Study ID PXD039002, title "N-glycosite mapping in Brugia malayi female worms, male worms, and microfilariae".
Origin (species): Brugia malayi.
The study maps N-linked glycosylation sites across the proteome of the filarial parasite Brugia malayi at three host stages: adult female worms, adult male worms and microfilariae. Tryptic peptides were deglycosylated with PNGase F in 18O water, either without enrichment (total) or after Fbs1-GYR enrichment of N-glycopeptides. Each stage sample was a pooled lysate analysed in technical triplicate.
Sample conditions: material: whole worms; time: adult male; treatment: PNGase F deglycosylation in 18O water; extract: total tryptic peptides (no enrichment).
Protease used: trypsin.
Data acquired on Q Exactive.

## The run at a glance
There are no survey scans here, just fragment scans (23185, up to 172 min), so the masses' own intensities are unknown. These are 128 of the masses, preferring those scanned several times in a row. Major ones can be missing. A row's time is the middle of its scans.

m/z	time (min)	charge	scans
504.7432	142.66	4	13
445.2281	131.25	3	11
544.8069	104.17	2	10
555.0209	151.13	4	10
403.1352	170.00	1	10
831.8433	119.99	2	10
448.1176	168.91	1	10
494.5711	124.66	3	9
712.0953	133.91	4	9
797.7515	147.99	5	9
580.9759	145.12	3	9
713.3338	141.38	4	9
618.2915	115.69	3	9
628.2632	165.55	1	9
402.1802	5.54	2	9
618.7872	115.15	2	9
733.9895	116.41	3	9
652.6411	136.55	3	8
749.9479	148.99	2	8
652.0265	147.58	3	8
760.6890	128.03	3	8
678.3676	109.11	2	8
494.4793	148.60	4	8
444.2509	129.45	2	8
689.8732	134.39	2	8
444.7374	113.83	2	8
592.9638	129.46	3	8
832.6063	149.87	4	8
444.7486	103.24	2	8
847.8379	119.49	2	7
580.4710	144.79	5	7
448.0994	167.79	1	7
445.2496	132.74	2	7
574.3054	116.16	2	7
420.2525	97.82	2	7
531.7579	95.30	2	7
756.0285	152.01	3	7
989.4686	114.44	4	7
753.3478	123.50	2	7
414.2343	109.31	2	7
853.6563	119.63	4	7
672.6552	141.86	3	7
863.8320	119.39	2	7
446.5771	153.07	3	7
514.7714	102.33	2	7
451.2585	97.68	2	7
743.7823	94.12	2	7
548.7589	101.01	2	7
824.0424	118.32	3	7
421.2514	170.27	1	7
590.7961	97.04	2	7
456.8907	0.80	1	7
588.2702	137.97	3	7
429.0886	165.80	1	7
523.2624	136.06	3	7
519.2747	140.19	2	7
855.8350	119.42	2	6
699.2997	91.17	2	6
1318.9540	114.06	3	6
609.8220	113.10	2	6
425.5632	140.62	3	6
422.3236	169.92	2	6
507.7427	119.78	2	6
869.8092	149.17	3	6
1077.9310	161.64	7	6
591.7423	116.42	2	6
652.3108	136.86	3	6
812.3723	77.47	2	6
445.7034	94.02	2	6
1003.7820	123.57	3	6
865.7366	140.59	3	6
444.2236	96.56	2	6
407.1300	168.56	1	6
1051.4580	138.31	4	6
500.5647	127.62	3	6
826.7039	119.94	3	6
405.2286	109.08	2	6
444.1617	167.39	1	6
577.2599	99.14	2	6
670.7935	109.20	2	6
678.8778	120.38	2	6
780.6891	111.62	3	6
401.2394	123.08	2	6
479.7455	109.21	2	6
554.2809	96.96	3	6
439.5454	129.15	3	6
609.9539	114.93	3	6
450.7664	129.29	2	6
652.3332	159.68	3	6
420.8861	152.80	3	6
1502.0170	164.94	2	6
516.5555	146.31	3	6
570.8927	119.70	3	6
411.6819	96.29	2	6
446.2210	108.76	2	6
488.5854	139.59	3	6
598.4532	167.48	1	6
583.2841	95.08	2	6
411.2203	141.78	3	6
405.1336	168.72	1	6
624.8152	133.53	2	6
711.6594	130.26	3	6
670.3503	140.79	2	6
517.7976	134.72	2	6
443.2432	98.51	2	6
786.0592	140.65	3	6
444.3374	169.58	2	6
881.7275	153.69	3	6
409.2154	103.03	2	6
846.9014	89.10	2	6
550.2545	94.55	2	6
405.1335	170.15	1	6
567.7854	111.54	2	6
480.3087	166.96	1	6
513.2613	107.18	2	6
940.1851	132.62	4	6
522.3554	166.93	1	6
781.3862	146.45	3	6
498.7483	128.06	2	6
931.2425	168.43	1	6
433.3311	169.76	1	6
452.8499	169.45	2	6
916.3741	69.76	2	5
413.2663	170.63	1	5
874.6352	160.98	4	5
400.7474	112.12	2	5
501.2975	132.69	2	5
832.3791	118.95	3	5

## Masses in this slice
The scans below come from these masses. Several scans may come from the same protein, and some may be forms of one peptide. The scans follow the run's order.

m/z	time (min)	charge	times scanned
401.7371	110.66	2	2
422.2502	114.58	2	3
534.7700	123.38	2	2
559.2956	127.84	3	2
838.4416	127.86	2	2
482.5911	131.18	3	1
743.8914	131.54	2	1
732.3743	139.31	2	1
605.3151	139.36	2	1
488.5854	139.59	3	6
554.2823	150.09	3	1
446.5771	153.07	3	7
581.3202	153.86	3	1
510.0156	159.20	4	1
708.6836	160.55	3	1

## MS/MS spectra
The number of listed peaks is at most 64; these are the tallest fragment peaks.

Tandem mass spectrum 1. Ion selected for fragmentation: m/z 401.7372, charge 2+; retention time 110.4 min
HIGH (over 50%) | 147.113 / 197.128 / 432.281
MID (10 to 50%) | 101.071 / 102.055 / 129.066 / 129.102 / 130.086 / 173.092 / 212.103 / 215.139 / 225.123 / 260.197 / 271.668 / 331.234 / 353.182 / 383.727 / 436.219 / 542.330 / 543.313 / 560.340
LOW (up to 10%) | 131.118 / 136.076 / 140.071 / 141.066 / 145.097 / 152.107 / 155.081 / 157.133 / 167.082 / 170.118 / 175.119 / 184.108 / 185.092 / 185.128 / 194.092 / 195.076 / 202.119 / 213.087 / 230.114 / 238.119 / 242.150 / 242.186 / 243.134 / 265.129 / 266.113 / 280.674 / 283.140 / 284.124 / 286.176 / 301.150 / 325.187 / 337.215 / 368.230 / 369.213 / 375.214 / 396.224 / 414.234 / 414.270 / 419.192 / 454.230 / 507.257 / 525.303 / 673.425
Peak annotations:
* 147.113 = y1
* 432.281 = y4
* 215.139 = a2
* 101.071 = Imm-Q
* 543.313 = y5-NH3
* 260.197 = y2
* 130.086 = y1-NH3
* 129.102 = y1-H2O
* 560.340 = y5
* 331.234 = y3
* 225.123 = b2-H2O
* 353.182 = b3-H2O
* 173.092 = int(TA)
* 102.055 = a1
* 542.330 = y5-H2O
* 212.103 = int(QT-H2O)
* 271.668 = y5-H2O(2+)
* 283.140 = int(QTA-H2O)
* 230.114 = int(QT)
* 242.150 = int(LQ)
* 157.133 = int(AL-CO)
* 145.097 = int(TA-CO)
* 301.150 = int(QTA)
* 454.230 = b4-H2O
* 280.674 = y5(2+)
* 242.186 = y2-H2O
* 243.134 = b2
* 414.234 = int(LQTA)
* 673.425 = y6
* 286.176 = int(TAL)
* 414.270 = y4-H2O
* 185.128 = int(AL)
* 337.215 = y6(2+)
* 202.119 = int(QT-CO)
* 155.081 = int(TA-H2O)
Ranking: {"ELQTALK": "secure"}
Source protein: Paramyosin (Q01202)

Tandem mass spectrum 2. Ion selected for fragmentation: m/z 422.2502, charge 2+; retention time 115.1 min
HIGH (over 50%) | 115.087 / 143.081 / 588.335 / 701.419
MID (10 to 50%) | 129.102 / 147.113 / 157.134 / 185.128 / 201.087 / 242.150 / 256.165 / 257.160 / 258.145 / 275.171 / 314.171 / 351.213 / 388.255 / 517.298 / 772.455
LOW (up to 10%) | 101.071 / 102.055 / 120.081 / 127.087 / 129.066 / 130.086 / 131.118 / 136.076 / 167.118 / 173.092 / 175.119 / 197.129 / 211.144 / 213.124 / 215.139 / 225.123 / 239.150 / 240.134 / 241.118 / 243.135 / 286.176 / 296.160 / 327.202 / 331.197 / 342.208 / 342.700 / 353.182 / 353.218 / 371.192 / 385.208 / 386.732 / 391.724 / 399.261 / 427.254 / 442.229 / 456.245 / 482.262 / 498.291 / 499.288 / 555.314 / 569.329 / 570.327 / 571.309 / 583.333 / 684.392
Peak annotations:
* 588.335 = y5
* 701.419 = y6
* 115.087 = a2
* 143.081 = b2
* 351.213 = y6(2+)
* 157.134 = int(AL-CO)
* 517.298 = y4
* 185.128 = int(AL)
* 258.145 = y2-NH3
* 314.171 = int(LAE)
* 388.255 = y3
* 256.165 = b3
* 201.087 = int(AE)
* 275.171 = y2
* 772.455 = y7
* 147.113 = y1
* 129.102 = y1-H2O
* 257.160 = y2-H2O
* 242.150 = int(LQ)
* 130.086 = y1-NH3
* 101.071 = Imm-Q
* 499.288 = y4-H2O
* 173.092 = int(AE-CO)
* 442.229 = int(AELQ)
* 386.732 = y7(2+)
* 427.254 = int(LAEL)
* 215.139 = int(EL-CO)
* 102.055 = Imm-E
* 225.123 = int(EL-H2O)
* 385.208 = int(ALAE)
* 353.182 = int(ELQ-H2O)
* 571.309 = y5-NH3
* 243.135 = int(EL)
* 684.392 = y6-NH3
* 371.192 = int(ELQ)
* 327.202 = b4
* 342.700 = y6-NH3(2+)
* 570.327 = y5-H2O
* 456.245 = b5
* 296.160 = int(LAE-H2O)
* 569.329 = b6
* 342.208 = y6-H2O(2+)
Ranking: {"AALAELQK": "secure"}
Source protein: Paramyosin (Q01202)

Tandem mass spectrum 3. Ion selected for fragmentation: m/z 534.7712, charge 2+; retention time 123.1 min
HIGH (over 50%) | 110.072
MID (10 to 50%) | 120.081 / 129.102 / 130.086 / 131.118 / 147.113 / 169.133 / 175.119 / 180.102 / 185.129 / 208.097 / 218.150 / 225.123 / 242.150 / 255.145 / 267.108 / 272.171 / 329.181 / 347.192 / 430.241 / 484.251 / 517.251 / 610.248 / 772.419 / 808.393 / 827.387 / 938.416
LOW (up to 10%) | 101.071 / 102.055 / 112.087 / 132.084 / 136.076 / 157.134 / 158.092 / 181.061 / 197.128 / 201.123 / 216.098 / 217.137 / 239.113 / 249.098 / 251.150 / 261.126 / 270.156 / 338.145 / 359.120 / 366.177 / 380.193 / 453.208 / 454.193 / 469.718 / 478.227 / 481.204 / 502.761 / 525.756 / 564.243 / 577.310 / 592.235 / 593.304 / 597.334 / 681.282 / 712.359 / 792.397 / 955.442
Peak annotations:
* 110.072 = Imm-H
* 827.387 = y7
* 129.102 = y1-H2O
* 147.113 = y1
* 267.108 = int(HE)
* 130.086 = y1-NH3
* 242.150 = b2
* 484.251 = y4
* 218.150 = y2
* 938.416 = y8-NH3
* 329.181 = a3
* 347.192 = y3
* 225.123 = b2-NH3
* 239.113 = int(HE-CO)
* 251.150 = int(LH)
* 597.334 = y5
* 481.204 = int(DDLH)
* 478.227 = y8(2+)
* 955.442 = y8
* 101.071 = Imm-Q
* 469.718 = y8-NH3(2+)
* 380.193 = int(LHE)
* 359.120 = int(QDD)
* 338.145 = int(HEA)
* 249.098 = int(HE-H2O)
* 102.055 = Imm-E
* 454.193 = b4-H2O
* 366.177 = int(DLH)
* 712.359 = y6
* 201.123 = y2-NH3
Ranking: {"LQDDLHEAK": "secure"}
Source protein: Paramyosin (Q01202)

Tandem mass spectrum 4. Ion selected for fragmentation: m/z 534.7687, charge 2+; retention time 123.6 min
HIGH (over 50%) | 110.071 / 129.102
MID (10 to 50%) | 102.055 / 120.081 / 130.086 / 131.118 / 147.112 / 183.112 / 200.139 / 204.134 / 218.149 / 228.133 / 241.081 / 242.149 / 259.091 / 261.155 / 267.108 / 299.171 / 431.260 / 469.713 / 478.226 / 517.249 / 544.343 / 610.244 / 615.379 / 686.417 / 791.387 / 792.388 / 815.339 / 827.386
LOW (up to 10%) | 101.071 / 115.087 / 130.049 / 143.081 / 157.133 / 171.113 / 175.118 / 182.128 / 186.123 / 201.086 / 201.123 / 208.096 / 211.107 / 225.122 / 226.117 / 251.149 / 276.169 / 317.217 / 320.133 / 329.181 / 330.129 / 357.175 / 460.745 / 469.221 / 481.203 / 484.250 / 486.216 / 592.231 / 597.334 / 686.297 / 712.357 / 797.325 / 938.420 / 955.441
Same precursor as scan 3. Recurring here: that scan's y1, y2, y4, y5, y6, y7, y8 and y8(2+).
Peak annotations:
* 129.102 = y1-H2O
* 110.071 = Imm-H
* 827.386 = y7
* 102.055 = Imm-E
* 147.112 = y1
* 242.149 = b2
* 130.086 = y1-NH3
* 469.713 = y8-NH3(2+)
* 200.139 = y2-H2O
* 478.226 = y8(2+)
* 218.149 = y2
* 299.171 = y5(2+)
* 484.250 = y4
* 938.420 = y8-NH3
* 481.203 = int(DDLH)
* 225.122 = b2-NH3
* 955.441 = y8
* 201.123 = y2-NH3
* 597.334 = y5
* 357.175 = b3
* 329.181 = a3
* 469.221 = y8-H2O(2+)
* 712.357 = y6
* 101.071 = Imm-Q
Ranking: {"LQDDLHEAK": "secure"}
Source protein: Paramyosin (Q01202)
Probably co-isolated: QVEEAEEVAAINLGK, 3+, precursor 533.95. Ions: y2 204.134, b2 228.133, y3 317.217, y4 431.260, b4 486.216, y5 544.343, y6 615.379, b6 686.297, y7 686.417, b7 815.339

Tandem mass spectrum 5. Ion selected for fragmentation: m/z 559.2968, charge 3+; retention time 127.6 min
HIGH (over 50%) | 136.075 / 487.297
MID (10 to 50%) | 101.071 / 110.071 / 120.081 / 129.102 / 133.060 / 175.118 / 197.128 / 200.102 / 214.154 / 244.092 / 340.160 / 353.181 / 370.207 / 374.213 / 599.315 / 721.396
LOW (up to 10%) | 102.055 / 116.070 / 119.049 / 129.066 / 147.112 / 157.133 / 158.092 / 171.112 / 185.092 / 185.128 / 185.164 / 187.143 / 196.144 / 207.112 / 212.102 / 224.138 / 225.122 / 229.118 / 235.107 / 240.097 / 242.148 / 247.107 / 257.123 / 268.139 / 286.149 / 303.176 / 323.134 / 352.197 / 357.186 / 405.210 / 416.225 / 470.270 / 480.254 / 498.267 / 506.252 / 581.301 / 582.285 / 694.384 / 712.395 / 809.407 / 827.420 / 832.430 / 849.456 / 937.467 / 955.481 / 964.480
Peak annotations:
* 136.075 = Imm-Y
* 487.297 = y4
* 374.213 = y3
* 721.396 = y6
* 101.071 = a1
* 175.118 = y1
* 244.092 = int(DQ)
* 353.181 = b3-NH3
* 599.315 = b5
* 200.102 = int(AQ)
* 370.207 = b3
* 214.154 = a2
* 242.148 = b2
* 303.176 = y2
* 185.128 = int(AL)
* 955.481 = b8
* 157.133 = int(AL-CO)
* 581.301 = b5-H2O
* 257.123 = int(QQ)
* 286.149 = y2-NH3
* 158.092 = y1-NH3
* 849.456 = y7
* 582.285 = b5-NH3
* 964.480 = y8
* 832.430 = y7-NH3
* 225.122 = b2-NH3
* 229.118 = int(LD)
* 480.254 = b4-H2O
* 235.107 = int(YA)
* 224.138 = b2-H2O
* 352.197 = b3-H2O
* 809.407 = b7-H2O
* 357.186 = y3-NH3
* 694.384 = b6-H2O
* 937.467 = b8-H2O
* 470.270 = y4-NH3
* 712.395 = b6
* 207.112 = int(YA-CO)
* 827.420 = b7
* 498.267 = b4
Ranking: {"QLQQTLDQYALAQR": "secure"}
Source protein: Paramyosin (Q01202)

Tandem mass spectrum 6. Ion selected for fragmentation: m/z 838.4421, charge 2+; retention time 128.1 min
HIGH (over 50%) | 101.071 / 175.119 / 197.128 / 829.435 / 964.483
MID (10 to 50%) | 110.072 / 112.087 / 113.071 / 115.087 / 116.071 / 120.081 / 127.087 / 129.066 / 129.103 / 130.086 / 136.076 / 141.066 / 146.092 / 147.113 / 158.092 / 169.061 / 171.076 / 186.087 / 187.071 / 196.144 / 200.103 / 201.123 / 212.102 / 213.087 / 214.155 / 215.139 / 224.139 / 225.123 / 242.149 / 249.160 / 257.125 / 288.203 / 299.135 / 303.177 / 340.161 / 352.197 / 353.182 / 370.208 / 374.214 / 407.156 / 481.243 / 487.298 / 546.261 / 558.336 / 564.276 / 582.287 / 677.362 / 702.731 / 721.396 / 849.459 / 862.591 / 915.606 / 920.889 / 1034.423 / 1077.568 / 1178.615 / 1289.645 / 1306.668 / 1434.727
Same neutral mass as scan 5, at another charge. Shared peaks include that scan's b3, y1, y2, y3, y4, y6, y7 and y8.
Peak annotations:
* 829.435 = precursor-H2O(2+)
* 101.071 = a1
* 964.483 = y8
* 197.128 = int(TL-H2O)
* 175.119 = y1
* 1077.568 = y9
* 374.214 = y3
* 849.459 = y7
* 1178.615 = y10
* 214.155 = a2
* 487.298 = y4
* 558.336 = y5
* 1306.668 = y11
* 224.139 = b2-H2O
* 721.396 = y6
* 225.123 = b2-NH3
* 136.076 = Imm-Y
* 242.149 = b2
* 303.177 = y2
* 352.197 = b3-H2O
* 1434.727 = y12
* 353.182 = b3-NH3
* 370.208 = b3
* 407.156 = int(DQY)
* 257.125 = int(QQ)
* 112.087 = Imm-R-NH3
* 215.139 = int(TL)
* 1289.645 = y11-NH3
* 200.103 = int(AQ)
* 582.287 = b5-NH3
* 158.092 = y1-NH3
* 481.243 = b4-NH3
Ranking: {"QLQQTLDQYALAQR": "secure"}
Source protein: Paramyosin (Q01202)

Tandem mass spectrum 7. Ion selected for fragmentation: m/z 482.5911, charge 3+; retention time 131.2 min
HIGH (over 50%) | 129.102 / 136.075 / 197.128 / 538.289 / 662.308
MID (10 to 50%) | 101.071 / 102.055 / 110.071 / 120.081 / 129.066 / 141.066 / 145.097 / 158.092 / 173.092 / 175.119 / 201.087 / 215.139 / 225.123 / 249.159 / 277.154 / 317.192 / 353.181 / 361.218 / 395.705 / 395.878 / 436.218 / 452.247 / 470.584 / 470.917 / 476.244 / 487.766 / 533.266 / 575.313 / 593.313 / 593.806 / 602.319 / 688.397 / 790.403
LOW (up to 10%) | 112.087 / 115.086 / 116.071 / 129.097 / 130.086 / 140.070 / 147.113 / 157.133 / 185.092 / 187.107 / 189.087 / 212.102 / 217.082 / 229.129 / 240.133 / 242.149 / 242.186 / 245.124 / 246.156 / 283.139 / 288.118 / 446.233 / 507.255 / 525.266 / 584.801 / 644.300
Peak annotations:
* 538.289 = y10(2+)
* 662.308 = y6
* 533.266 = y5
* 215.139 = a2
* 101.071 = Imm-Q
* 175.119 = y1
* 317.192 = y3
* 593.806 = y11-NH3(2+)
* 790.403 = y7
* 102.055 = a1
* 487.766 = y9(2+)
* 452.247 = y8(2+)
* 225.123 = b2-H2O
* 353.181 = b3-H2O
* 395.705 = y7(2+)
* 602.319 = y11(2+)
* 201.087 = int(EA)
* 173.092 = int(TA)
* 158.092 = y1-NH3
* 593.313 = y11-H2O(2+)
* 145.097 = int(TA-CO)
* 446.233 = y4
* 242.149 = int(LQ)
* 217.082 = int(ES)
* 112.087 = Imm-R-NH3
* 246.156 = y2
* 644.300 = y6-H2O
* 189.087 = int(ES-CO)
* 288.118 = int(SEA)
* 242.186 = int(LK)
* 525.266 = b5-H2O
* 229.129 = y2-NH3
Ranking: {"ELQTALKESEAAR": "secure"}
Source protein: Paramyosin (Q01202)
Probably co-isolated: YLIVDVSR, 2+, precursor 482.78. Ions: b2 277.154, y3 361.218, y4 476.244, y5 575.313, y6 688.397

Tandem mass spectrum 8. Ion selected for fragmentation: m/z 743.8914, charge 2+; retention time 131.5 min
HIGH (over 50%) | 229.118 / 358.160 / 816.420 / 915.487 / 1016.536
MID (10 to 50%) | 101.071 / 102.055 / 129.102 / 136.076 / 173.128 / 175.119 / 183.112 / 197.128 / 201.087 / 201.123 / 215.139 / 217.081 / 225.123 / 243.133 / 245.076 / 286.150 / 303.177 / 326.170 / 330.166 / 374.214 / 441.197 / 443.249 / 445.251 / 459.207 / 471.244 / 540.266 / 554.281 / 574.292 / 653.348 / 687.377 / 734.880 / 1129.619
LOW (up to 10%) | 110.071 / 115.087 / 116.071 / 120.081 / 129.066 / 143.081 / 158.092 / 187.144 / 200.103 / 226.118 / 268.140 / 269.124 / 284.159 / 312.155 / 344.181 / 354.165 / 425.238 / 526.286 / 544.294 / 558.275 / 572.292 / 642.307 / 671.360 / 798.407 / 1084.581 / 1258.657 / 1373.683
Peak annotations:
* 1016.536 = y9
* 816.420 = y7
* 229.118 = b2
* 358.160 = b3
* 915.487 = y8
* 687.377 = y6
* 201.123 = a2
* 175.119 = y1
* 245.076 = int(DE)
* 445.251 = y4
* 574.292 = y5
* 197.128 = int(LT-H2O)
* 215.139 = int(LT)
* 374.214 = y3
* 102.055 = Imm-E
* 243.133 = int(EL)
* 330.166 = a3
* 1129.619 = y10
* 225.123 = int(EL-H2O)
* 101.071 = Imm-Q
* 286.150 = y2-NH3
* 734.880 = precursor-H2O(2+)
* 443.249 = a4
* 303.177 = y2
* 471.244 = b4
* 653.348 = b6-H2O
* 554.281 = b5-H2O
* 217.081 = int(DE-CO)
* 326.170 = int(ELT-H2O)
* 201.087 = int(EA)
* 459.207 = int(DELT)
* 187.144 = int(LT-CO)
* 158.092 = y1-NH3
* 798.407 = y7-H2O
* 1373.683 = y12
* 200.103 = int(AQ)
* 572.292 = b5
* 115.087 = int(AA-CO)
* 1258.657 = y11
* 344.181 = int(ELT)
* 143.081 = int(AA)
* 671.360 = b6
* 544.294 = a5
Ranking: {"IDELTVELEAAQR": "secure"}
Source protein: Paramyosin (Q01202)

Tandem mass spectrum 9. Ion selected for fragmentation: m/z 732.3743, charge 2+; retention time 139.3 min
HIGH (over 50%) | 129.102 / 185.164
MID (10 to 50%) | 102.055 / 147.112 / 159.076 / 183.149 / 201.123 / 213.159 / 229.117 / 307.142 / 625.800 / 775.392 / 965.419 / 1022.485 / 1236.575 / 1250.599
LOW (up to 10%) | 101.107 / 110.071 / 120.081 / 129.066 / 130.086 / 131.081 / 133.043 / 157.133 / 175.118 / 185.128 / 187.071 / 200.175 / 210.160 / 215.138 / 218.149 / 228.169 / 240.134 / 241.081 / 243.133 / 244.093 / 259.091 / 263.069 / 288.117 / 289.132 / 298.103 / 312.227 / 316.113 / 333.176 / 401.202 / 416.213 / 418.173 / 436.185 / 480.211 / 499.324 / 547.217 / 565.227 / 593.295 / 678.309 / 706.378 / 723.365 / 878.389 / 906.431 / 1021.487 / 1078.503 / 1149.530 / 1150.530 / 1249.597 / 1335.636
Peak annotations:
* 129.102 = y1-H2O
* 307.142 = y2
* 1236.575 = y11
* 102.055 = Imm-E
* 147.112 = y1
* 965.419 = y8
* 130.086 = y1-NH3
* 228.169 = b2
* 565.227 = y4
* 418.173 = y3-H2O
* 133.043 = Imm-C(cam)
* 288.117 = int(SAE)
* 678.309 = y5
* 436.185 = y3
* 878.389 = y7
* 210.160 = b2-H2O
* 401.202 = int(LSAE)
* 101.107 = a1
* 723.365 = precursor-H2O(2+)
* 289.132 = y2-H2O
* 499.324 = b5
* 1335.636 = y12
* 1078.503 = y9
* 547.217 = y4-H2O
* 200.175 = a2
Ranking: {"KVSALSAELEEC(+57.02)K": "secure"}
Source protein: Paramyosin (Q01202)
Probably co-isolated: LVVEGEELIM(+15.99)DAK, 2+, precursor 731.38. Ions: b2 213.159, y2 218.149, b3 312.227, y3 333.176, y4 480.211, y5 593.295, y6 706.378, y9 1021.487, y10 1150.530, y11 1249.597

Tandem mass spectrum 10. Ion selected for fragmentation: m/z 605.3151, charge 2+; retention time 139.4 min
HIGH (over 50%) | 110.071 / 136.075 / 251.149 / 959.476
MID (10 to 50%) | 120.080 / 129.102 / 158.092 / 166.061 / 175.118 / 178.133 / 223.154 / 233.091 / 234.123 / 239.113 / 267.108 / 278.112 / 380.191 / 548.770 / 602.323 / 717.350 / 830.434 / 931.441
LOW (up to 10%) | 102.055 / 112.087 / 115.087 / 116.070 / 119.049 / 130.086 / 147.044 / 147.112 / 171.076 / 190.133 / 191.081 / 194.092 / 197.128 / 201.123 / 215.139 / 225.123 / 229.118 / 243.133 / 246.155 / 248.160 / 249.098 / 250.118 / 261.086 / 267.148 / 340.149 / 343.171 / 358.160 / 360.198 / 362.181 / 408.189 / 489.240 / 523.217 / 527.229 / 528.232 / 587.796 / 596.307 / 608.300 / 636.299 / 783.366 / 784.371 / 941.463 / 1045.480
Peak annotations:
* 110.071 = Imm-H
* 959.476 = y8
* 251.149 = b2
* 548.770 = y9(2+)
* 602.323 = y5
* 830.434 = y7
* 380.191 = b3
* 223.154 = a2
* 717.350 = y6
* 175.118 = y1
* 267.108 = int(HE)
* 158.092 = y1-NH3
* 239.113 = int(HE-CO)
* 201.123 = int(LD-CO)
* 102.055 = Imm-E
* 249.098 = int(HE-H2O)
* 215.139 = int(EL-CO)
* 360.198 = y3
* 358.160 = int(ELD)
* 596.307 = precursor-H2O(2+)
* 225.123 = int(EL-H2O)
* 229.118 = int(LD)
* 489.240 = y4
* 362.181 = b3-H2O
* 340.149 = int(ELD-H2O)
* 343.171 = y3-NH3
* 112.087 = Imm-R-NH3
* 246.155 = y2
* 941.463 = y8-H2O
* 608.300 = b5
* 243.133 = int(EL)
Ranking: {"LHELDLENAR": "secure"}
Source protein: Paramyosin (Q01202)
Probably co-isolated: YNFFLDC(+57.02)TK, 2+, precursor 604.28. Ions: y1 147.112, y2 248.160, b2 278.112, y3 408.189, y4 523.217, y5 636.299, y6 783.366

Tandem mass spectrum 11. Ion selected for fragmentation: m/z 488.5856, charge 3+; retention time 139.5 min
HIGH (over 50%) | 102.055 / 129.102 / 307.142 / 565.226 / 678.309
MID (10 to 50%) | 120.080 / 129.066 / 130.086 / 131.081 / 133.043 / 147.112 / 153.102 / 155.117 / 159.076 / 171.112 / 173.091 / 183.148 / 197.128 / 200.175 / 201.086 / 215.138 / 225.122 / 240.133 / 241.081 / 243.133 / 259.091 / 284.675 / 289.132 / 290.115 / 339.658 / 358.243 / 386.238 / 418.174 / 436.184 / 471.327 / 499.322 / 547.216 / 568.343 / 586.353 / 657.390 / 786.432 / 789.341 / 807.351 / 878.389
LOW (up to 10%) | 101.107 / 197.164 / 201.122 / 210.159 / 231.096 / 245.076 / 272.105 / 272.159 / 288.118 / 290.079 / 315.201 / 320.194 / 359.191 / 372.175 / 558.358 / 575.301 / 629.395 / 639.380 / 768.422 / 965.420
Same neutral mass as scan 9, in a different charge state and at about the same time. Shared peaks include that scan's b5, y1, y2, y3, y4, y5, y7 and y8.
Peak annotations:
* 102.055 = Imm-E
* 307.142 = y2
* 129.102 = y1-H2O
* 565.226 = y4
* 678.309 = y5
* 786.432 = b8
* 418.174 = y3-H2O
* 147.112 = y1
* 133.043 = Imm-C(cam)
* 657.390 = b7
* 436.184 = y3
* 547.216 = y4-H2O
* 807.351 = y6
* 215.138 = int(EL-CO)
* 568.343 = b6-H2O
* 499.322 = b5
* 386.238 = b4
* 586.353 = b6
* 159.076 = int(SA)
* 131.081 = int(SA-CO)
* 130.086 = y1-NH3
* 243.133 = int(EL)
* 789.341 = y6-H2O
* 201.086 = int(AE)
* 339.658 = y5(2+)
* 289.132 = y2-H2O
* 358.243 = a4
* 173.091 = int(AE-CO)
* 471.327 = a5
* 290.115 = y2-NH3
* 200.175 = a2
* 878.389 = y7
* 284.675 = b6-H2O(2+)
* 241.081 = int(EE-H2O)
* 259.091 = int(EE)
* 225.122 = int(EL-H2O)
* 288.118 = int(SAE)
* 272.159 = int(SAL)
* 290.079 = int(EC(+57.02))
* 639.380 = b7-H2O
* 629.395 = a7
* 315.201 = b3
* 320.194 = b7-H2O(2+)
* 965.420 = y8
* 372.175 = int(ELE)
* 768.422 = b8-H2O
* 210.159 = b2-H2O
* 201.122 = int(LS)
* 231.096 = int(EE-CO)
* 558.358 = a6
* 359.191 = int(SALS)
* 101.107 = a1
Ranking: {"KVSALSAELEEC(+57.02)K": "secure"}
Source protein: Paramyosin (Q01202)

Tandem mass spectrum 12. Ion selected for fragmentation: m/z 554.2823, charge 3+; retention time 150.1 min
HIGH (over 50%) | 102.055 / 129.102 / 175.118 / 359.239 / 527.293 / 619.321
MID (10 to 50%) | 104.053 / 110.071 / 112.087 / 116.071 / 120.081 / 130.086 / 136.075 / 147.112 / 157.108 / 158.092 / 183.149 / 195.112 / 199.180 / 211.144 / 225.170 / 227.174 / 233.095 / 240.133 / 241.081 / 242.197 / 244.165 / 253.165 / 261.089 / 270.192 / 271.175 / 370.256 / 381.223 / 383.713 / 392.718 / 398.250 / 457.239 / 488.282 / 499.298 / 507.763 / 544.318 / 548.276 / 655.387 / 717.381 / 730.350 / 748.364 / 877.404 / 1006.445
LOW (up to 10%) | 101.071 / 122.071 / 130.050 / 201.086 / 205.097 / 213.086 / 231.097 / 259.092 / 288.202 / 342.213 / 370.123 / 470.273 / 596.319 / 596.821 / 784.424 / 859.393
Peak annotations:
* 102.055 = Imm-E
* 619.321 = y5
* 175.118 = y1
* 527.293 = b4
* 359.239 = y3
* 488.282 = y4
* 548.276 = precursor-H2O(3+)
* 748.364 = y6
* 499.298 = a4
* 398.250 = b3
* 655.387 = b5
* 383.713 = b6-H2O(2+)
* 1006.445 = y8
* 877.404 = y7
* 112.087 = Imm-R-NH3
* 241.081 = int(EE-H2O)
* 158.092 = y1-NH3
* 392.718 = b6(2+)
* 457.239 = b7(2+)
* 270.192 = b2
* 730.350 = y6-H2O
* 104.053 = Imm-M
* 381.223 = b3-NH3
* 157.108 = y1-H2O
* 261.089 = int(EM)
* 253.165 = b2-NH3
* 271.175 = y2-NH3
* 242.197 = a2
* 233.095 = int(EM-CO)
* 370.256 = a3
* 470.273 = y4-H2O
* 784.424 = b6
* 259.092 = int(EE)
* 231.097 = int(EE-CO)
* 288.202 = y2
* 101.071 = Imm-Q
* 201.086 = int(EA)
* 859.393 = y7-H2O
* 342.213 = y3-NH3
Ranking: {"RLQEKEEEMEALR": "secure"}
Source protein: Paramyosin (Q01202)

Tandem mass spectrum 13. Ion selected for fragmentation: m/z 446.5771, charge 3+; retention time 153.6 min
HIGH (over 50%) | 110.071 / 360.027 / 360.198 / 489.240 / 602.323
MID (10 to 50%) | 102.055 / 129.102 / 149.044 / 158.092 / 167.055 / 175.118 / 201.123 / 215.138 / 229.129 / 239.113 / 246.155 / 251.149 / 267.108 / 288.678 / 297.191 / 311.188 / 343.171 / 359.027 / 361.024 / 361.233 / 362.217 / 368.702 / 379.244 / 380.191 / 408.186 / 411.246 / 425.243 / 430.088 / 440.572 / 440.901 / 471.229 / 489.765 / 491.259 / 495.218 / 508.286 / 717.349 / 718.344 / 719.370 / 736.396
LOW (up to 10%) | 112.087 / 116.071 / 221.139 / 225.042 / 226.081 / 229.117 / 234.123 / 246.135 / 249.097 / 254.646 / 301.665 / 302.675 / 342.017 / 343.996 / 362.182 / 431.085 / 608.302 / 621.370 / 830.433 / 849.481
Compared with scan 10, the neutral mass is about 128.09 Da heavier. Recurring here: that scan's y1, y2, y3, y4, y5, y6 and y7. Shifted by that mass: that scan's b2 to 379.244 (b3 here), b3 to 508.286 (b4 here), b5 to 736.396 (b6 here).
Peak annotations:
* 489.240 = y4
* 110.071 = Imm-H
* 360.198 = y3
* 602.323 = y5
* 368.702 = b6(2+)
* 175.118 = y1
* 717.349 = y6
* 102.055 = Imm-E
* 246.155 = y2
* 736.396 = b6
* 267.108 = int(HE)
* 158.092 = y1-NH3
* 440.901 = precursor-NH3(3+)
* 251.149 = int(LH)
* 471.229 = y4-H2O
* 201.123 = int(LD-CO)
* 495.218 = int(HELD)
* 425.243 = b7(2+)
* 380.191 = int(LHE)
* 508.286 = b4
* 379.244 = b3
* 491.259 = b4-NH3
* 719.370 = b6-NH3
* 343.171 = y3-NH3
* 239.113 = int(HE-CO)
* 311.188 = b5(2+)
* 229.129 = y2-NH3
* 362.217 = b3-NH3
* 361.233 = b3-H2O
* 440.572 = precursor-H2O(3+)
* 489.765 = b8(2+)
* 254.646 = b4(2+)
* 249.097 = int(HE-H2O)
* 229.117 = int(LD)
* 302.675 = b5-NH3(2+)
* 301.665 = y5(2+)
* 830.433 = y7
* 112.087 = Imm-R-NH3
* 362.182 = int(LHE-H2O)
* 849.481 = b7
* 246.135 = b4-NH3(2+)
* 621.370 = b5
Ranking: {"KLHELDLENAR": "secure"}
Source protein: Paramyosin (Q01202)

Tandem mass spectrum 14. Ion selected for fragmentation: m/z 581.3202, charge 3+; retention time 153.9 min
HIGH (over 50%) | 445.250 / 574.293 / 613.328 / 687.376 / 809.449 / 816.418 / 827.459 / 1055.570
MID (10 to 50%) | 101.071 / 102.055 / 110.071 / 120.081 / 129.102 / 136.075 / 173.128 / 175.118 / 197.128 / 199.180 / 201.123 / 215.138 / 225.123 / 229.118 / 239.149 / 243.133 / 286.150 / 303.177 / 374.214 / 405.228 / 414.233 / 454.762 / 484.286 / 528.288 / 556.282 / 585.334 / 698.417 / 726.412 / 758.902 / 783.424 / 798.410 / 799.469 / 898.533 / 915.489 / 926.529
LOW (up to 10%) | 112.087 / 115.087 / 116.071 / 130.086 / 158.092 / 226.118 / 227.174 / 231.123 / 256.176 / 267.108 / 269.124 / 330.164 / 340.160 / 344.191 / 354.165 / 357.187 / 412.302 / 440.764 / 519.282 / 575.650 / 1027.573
Against scan 8, this peptide measures about 255.17 Da heavier. Recurring here: that scan's y1, y2, y3, y4, y5, y6, y7 and y8. Shifted by that mass: that scan's b2 to 484.286 (b4 here), b3 to 613.328 (b5 here), b4 to 726.412 (b6 here), b5 to 827.459 (b7 here), b6 to 926.529 (b8 here).
Peak annotations:
* 574.293 = y5
* 445.250 = y4
* 687.376 = y6
* 809.449 = b7-H2O
* 816.418 = y7
* 1055.570 = b9
* 827.459 = b7
* 613.328 = b5
* 484.286 = b4
* 102.055 = Imm-E
* 926.529 = b8
* 175.118 = y1
* 374.214 = y3
* 726.412 = b6
* 215.138 = int(LT)
* 405.228 = b7-H2O(2+)
* 239.149 = b2-NH3
* 243.133 = int(EL)
* 229.118 = int(ID)
* 454.762 = b8-H2O(2+)
* 528.288 = b9(2+)
* 585.334 = a5
* 201.123 = int(TV)
* 286.150 = y2-NH3
* 303.177 = y2
* 915.489 = y8
* 173.128 = int(TV-CO)
* 197.128 = int(LT-H2O)
* 798.410 = y7-H2O
* 414.233 = b7(2+)
* 898.533 = a8
* 120.081 = b2-NH3(2+)
* 698.417 = a6
* 101.071 = Imm-Q
* 556.282 = y5-H2O
* 225.123 = int(EL-H2O)
* 799.469 = a7
* 330.164 = int(TVE)
* 1027.573 = a9
* 112.087 = Imm-R-NH3
* 519.282 = b9-H2O(2+)
* 357.187 = y3-NH3
* 344.191 = y6(2+)
* 256.176 = b2
* 158.092 = y1-NH3
Ranking: {"VRIDELTVELEAAQR": "secure"}
Source protein: Paramyosin (Q01202)

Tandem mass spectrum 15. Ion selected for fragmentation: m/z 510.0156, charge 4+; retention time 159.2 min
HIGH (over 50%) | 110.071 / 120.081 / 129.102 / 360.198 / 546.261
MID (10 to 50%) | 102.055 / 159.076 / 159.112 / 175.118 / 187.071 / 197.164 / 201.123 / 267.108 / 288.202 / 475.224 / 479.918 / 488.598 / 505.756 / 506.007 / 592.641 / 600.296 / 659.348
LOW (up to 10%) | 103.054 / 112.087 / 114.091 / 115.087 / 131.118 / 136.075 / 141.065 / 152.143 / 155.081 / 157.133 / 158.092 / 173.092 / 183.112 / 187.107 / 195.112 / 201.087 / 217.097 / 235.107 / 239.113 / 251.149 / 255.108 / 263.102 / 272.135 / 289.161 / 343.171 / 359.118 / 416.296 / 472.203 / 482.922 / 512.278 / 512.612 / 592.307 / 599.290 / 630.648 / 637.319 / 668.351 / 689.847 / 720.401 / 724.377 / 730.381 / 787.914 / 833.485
Peak annotations:
* 110.071 = Imm-H
* 546.261 = y5
* 360.198 = y3
* 475.224 = y4
* 175.118 = y1
* 506.007 = precursor-NH3(4+) 13C
* 159.076 = int(AD-CO)
* 505.756 = precursor-NH3(4+)
* 102.055 = Imm-E
* 187.071 = int(AD)
* 600.296 = b5
* 659.348 = y6
* 267.108 = int(HE)
* 479.918 = y13(3+)
* 599.290 = y16(3+)
* 201.087 = int(EA)
* 272.135 = y2-NH3
* 173.092 = int(EA-CO)
* 251.149 = int(LH)
* 158.092 = y1-NH3
* 730.381 = y7
* 289.161 = y2
* 343.171 = y3-NH3
* 689.847 = b12(2+)
* 472.203 = int(LQDD)
* 112.087 = Imm-R-NH3
* 359.118 = int(QDD)
* 239.113 = int(HE-CO)
Ranking: {"KLQDDLHEAKEALADANR": "secure"}
Source protein: Paramyosin (Q01202)

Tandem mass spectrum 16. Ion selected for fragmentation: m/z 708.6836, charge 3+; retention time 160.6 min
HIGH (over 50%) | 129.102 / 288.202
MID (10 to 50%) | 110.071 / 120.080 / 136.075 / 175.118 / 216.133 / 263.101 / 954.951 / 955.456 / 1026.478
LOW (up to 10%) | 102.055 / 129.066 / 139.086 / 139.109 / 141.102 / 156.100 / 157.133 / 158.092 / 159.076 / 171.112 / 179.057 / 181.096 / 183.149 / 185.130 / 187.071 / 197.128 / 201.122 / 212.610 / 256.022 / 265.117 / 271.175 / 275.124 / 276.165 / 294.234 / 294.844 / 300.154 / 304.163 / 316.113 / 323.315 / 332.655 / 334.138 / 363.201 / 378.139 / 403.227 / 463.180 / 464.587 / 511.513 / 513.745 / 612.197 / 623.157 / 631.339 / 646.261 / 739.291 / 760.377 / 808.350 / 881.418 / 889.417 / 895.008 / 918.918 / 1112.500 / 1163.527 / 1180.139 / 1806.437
Peak annotations:
* 288.202 = y2
* 110.071 = Imm-H
* 120.080 = Imm-F
* 955.456 = y16(2+) 13C
* 175.118 = y1
* 954.951 = y16(2+)
* 216.133 = b2
* 1026.478 = y8
* 263.101 = int(FD)
* 316.113 = int(DAE)
* 889.417 = y7
* 918.918 = b16(2+)
* 102.055 = Imm-E
* 158.092 = y1-NH3
* 300.154 = int(AEV)
* 760.377 = y6
* 275.124 = int(HH)
* 271.175 = y2-NH3
* 1163.527 = y9
* 187.071 = int(DA)
* 881.418 = y15(2+)
* 159.076 = int(DA-CO)
* 463.180 = int(FDAE)
* 363.201 = b3
* 631.339 = y5
* 334.138 = int(FDA)
* 171.112 = int(VA)
* 513.745 = y8(2+)
* 403.227 = y3
Ranking: {"SKFDAEVALHHEEVEDLR": "secure"}
Source protein: Paramyosin (Q01202)

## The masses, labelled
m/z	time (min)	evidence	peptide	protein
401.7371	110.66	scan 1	ELQTALK	Paramyosin (Q01202)
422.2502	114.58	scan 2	AALAELQK	Paramyosin (Q01202)
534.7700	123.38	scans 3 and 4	LQDDLHEAK	Paramyosin (Q01202)
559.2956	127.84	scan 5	QLQQTLDQYALAQR	Paramyosin (Q01202)
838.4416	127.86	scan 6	QLQQTLDQYALAQR	Paramyosin (Q01202)
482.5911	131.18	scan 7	ELQTALKESEAAR	Paramyosin (Q01202)
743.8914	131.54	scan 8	IDELTVELEAAQR	Paramyosin (Q01202)
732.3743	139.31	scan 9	KVSALSAELEEC(+57.02)K	Paramyosin (Q01202)
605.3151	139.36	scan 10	LHELDLENAR	Paramyosin (Q01202)
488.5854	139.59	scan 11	KVSALSAELEEC(+57.02)K	Paramyosin (Q01202)
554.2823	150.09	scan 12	RLQEKEEEMEALR	Paramyosin (Q01202)
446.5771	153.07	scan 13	KLHELDLENAR	Paramyosin (Q01202)
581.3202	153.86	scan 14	VRIDELTVELEAAQR	Paramyosin (Q01202)
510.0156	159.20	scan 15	KLQDDLHEAKEALADANR	Paramyosin (Q01202)
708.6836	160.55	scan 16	SKFDAEVALHHEEVEDLR	Paramyosin (Q01202)

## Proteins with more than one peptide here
- Scans 1, 2, 3, 4, 5, 6, 7, 8, 9, 10, 11, 12, 13, 14, 15 and 16: 13 peptides of Paramyosin (Q01202). These scans cover residues 305-322, 390-404, 408-415, 436-464, 471-483, 507-519 and 596-622 of its 880 residues.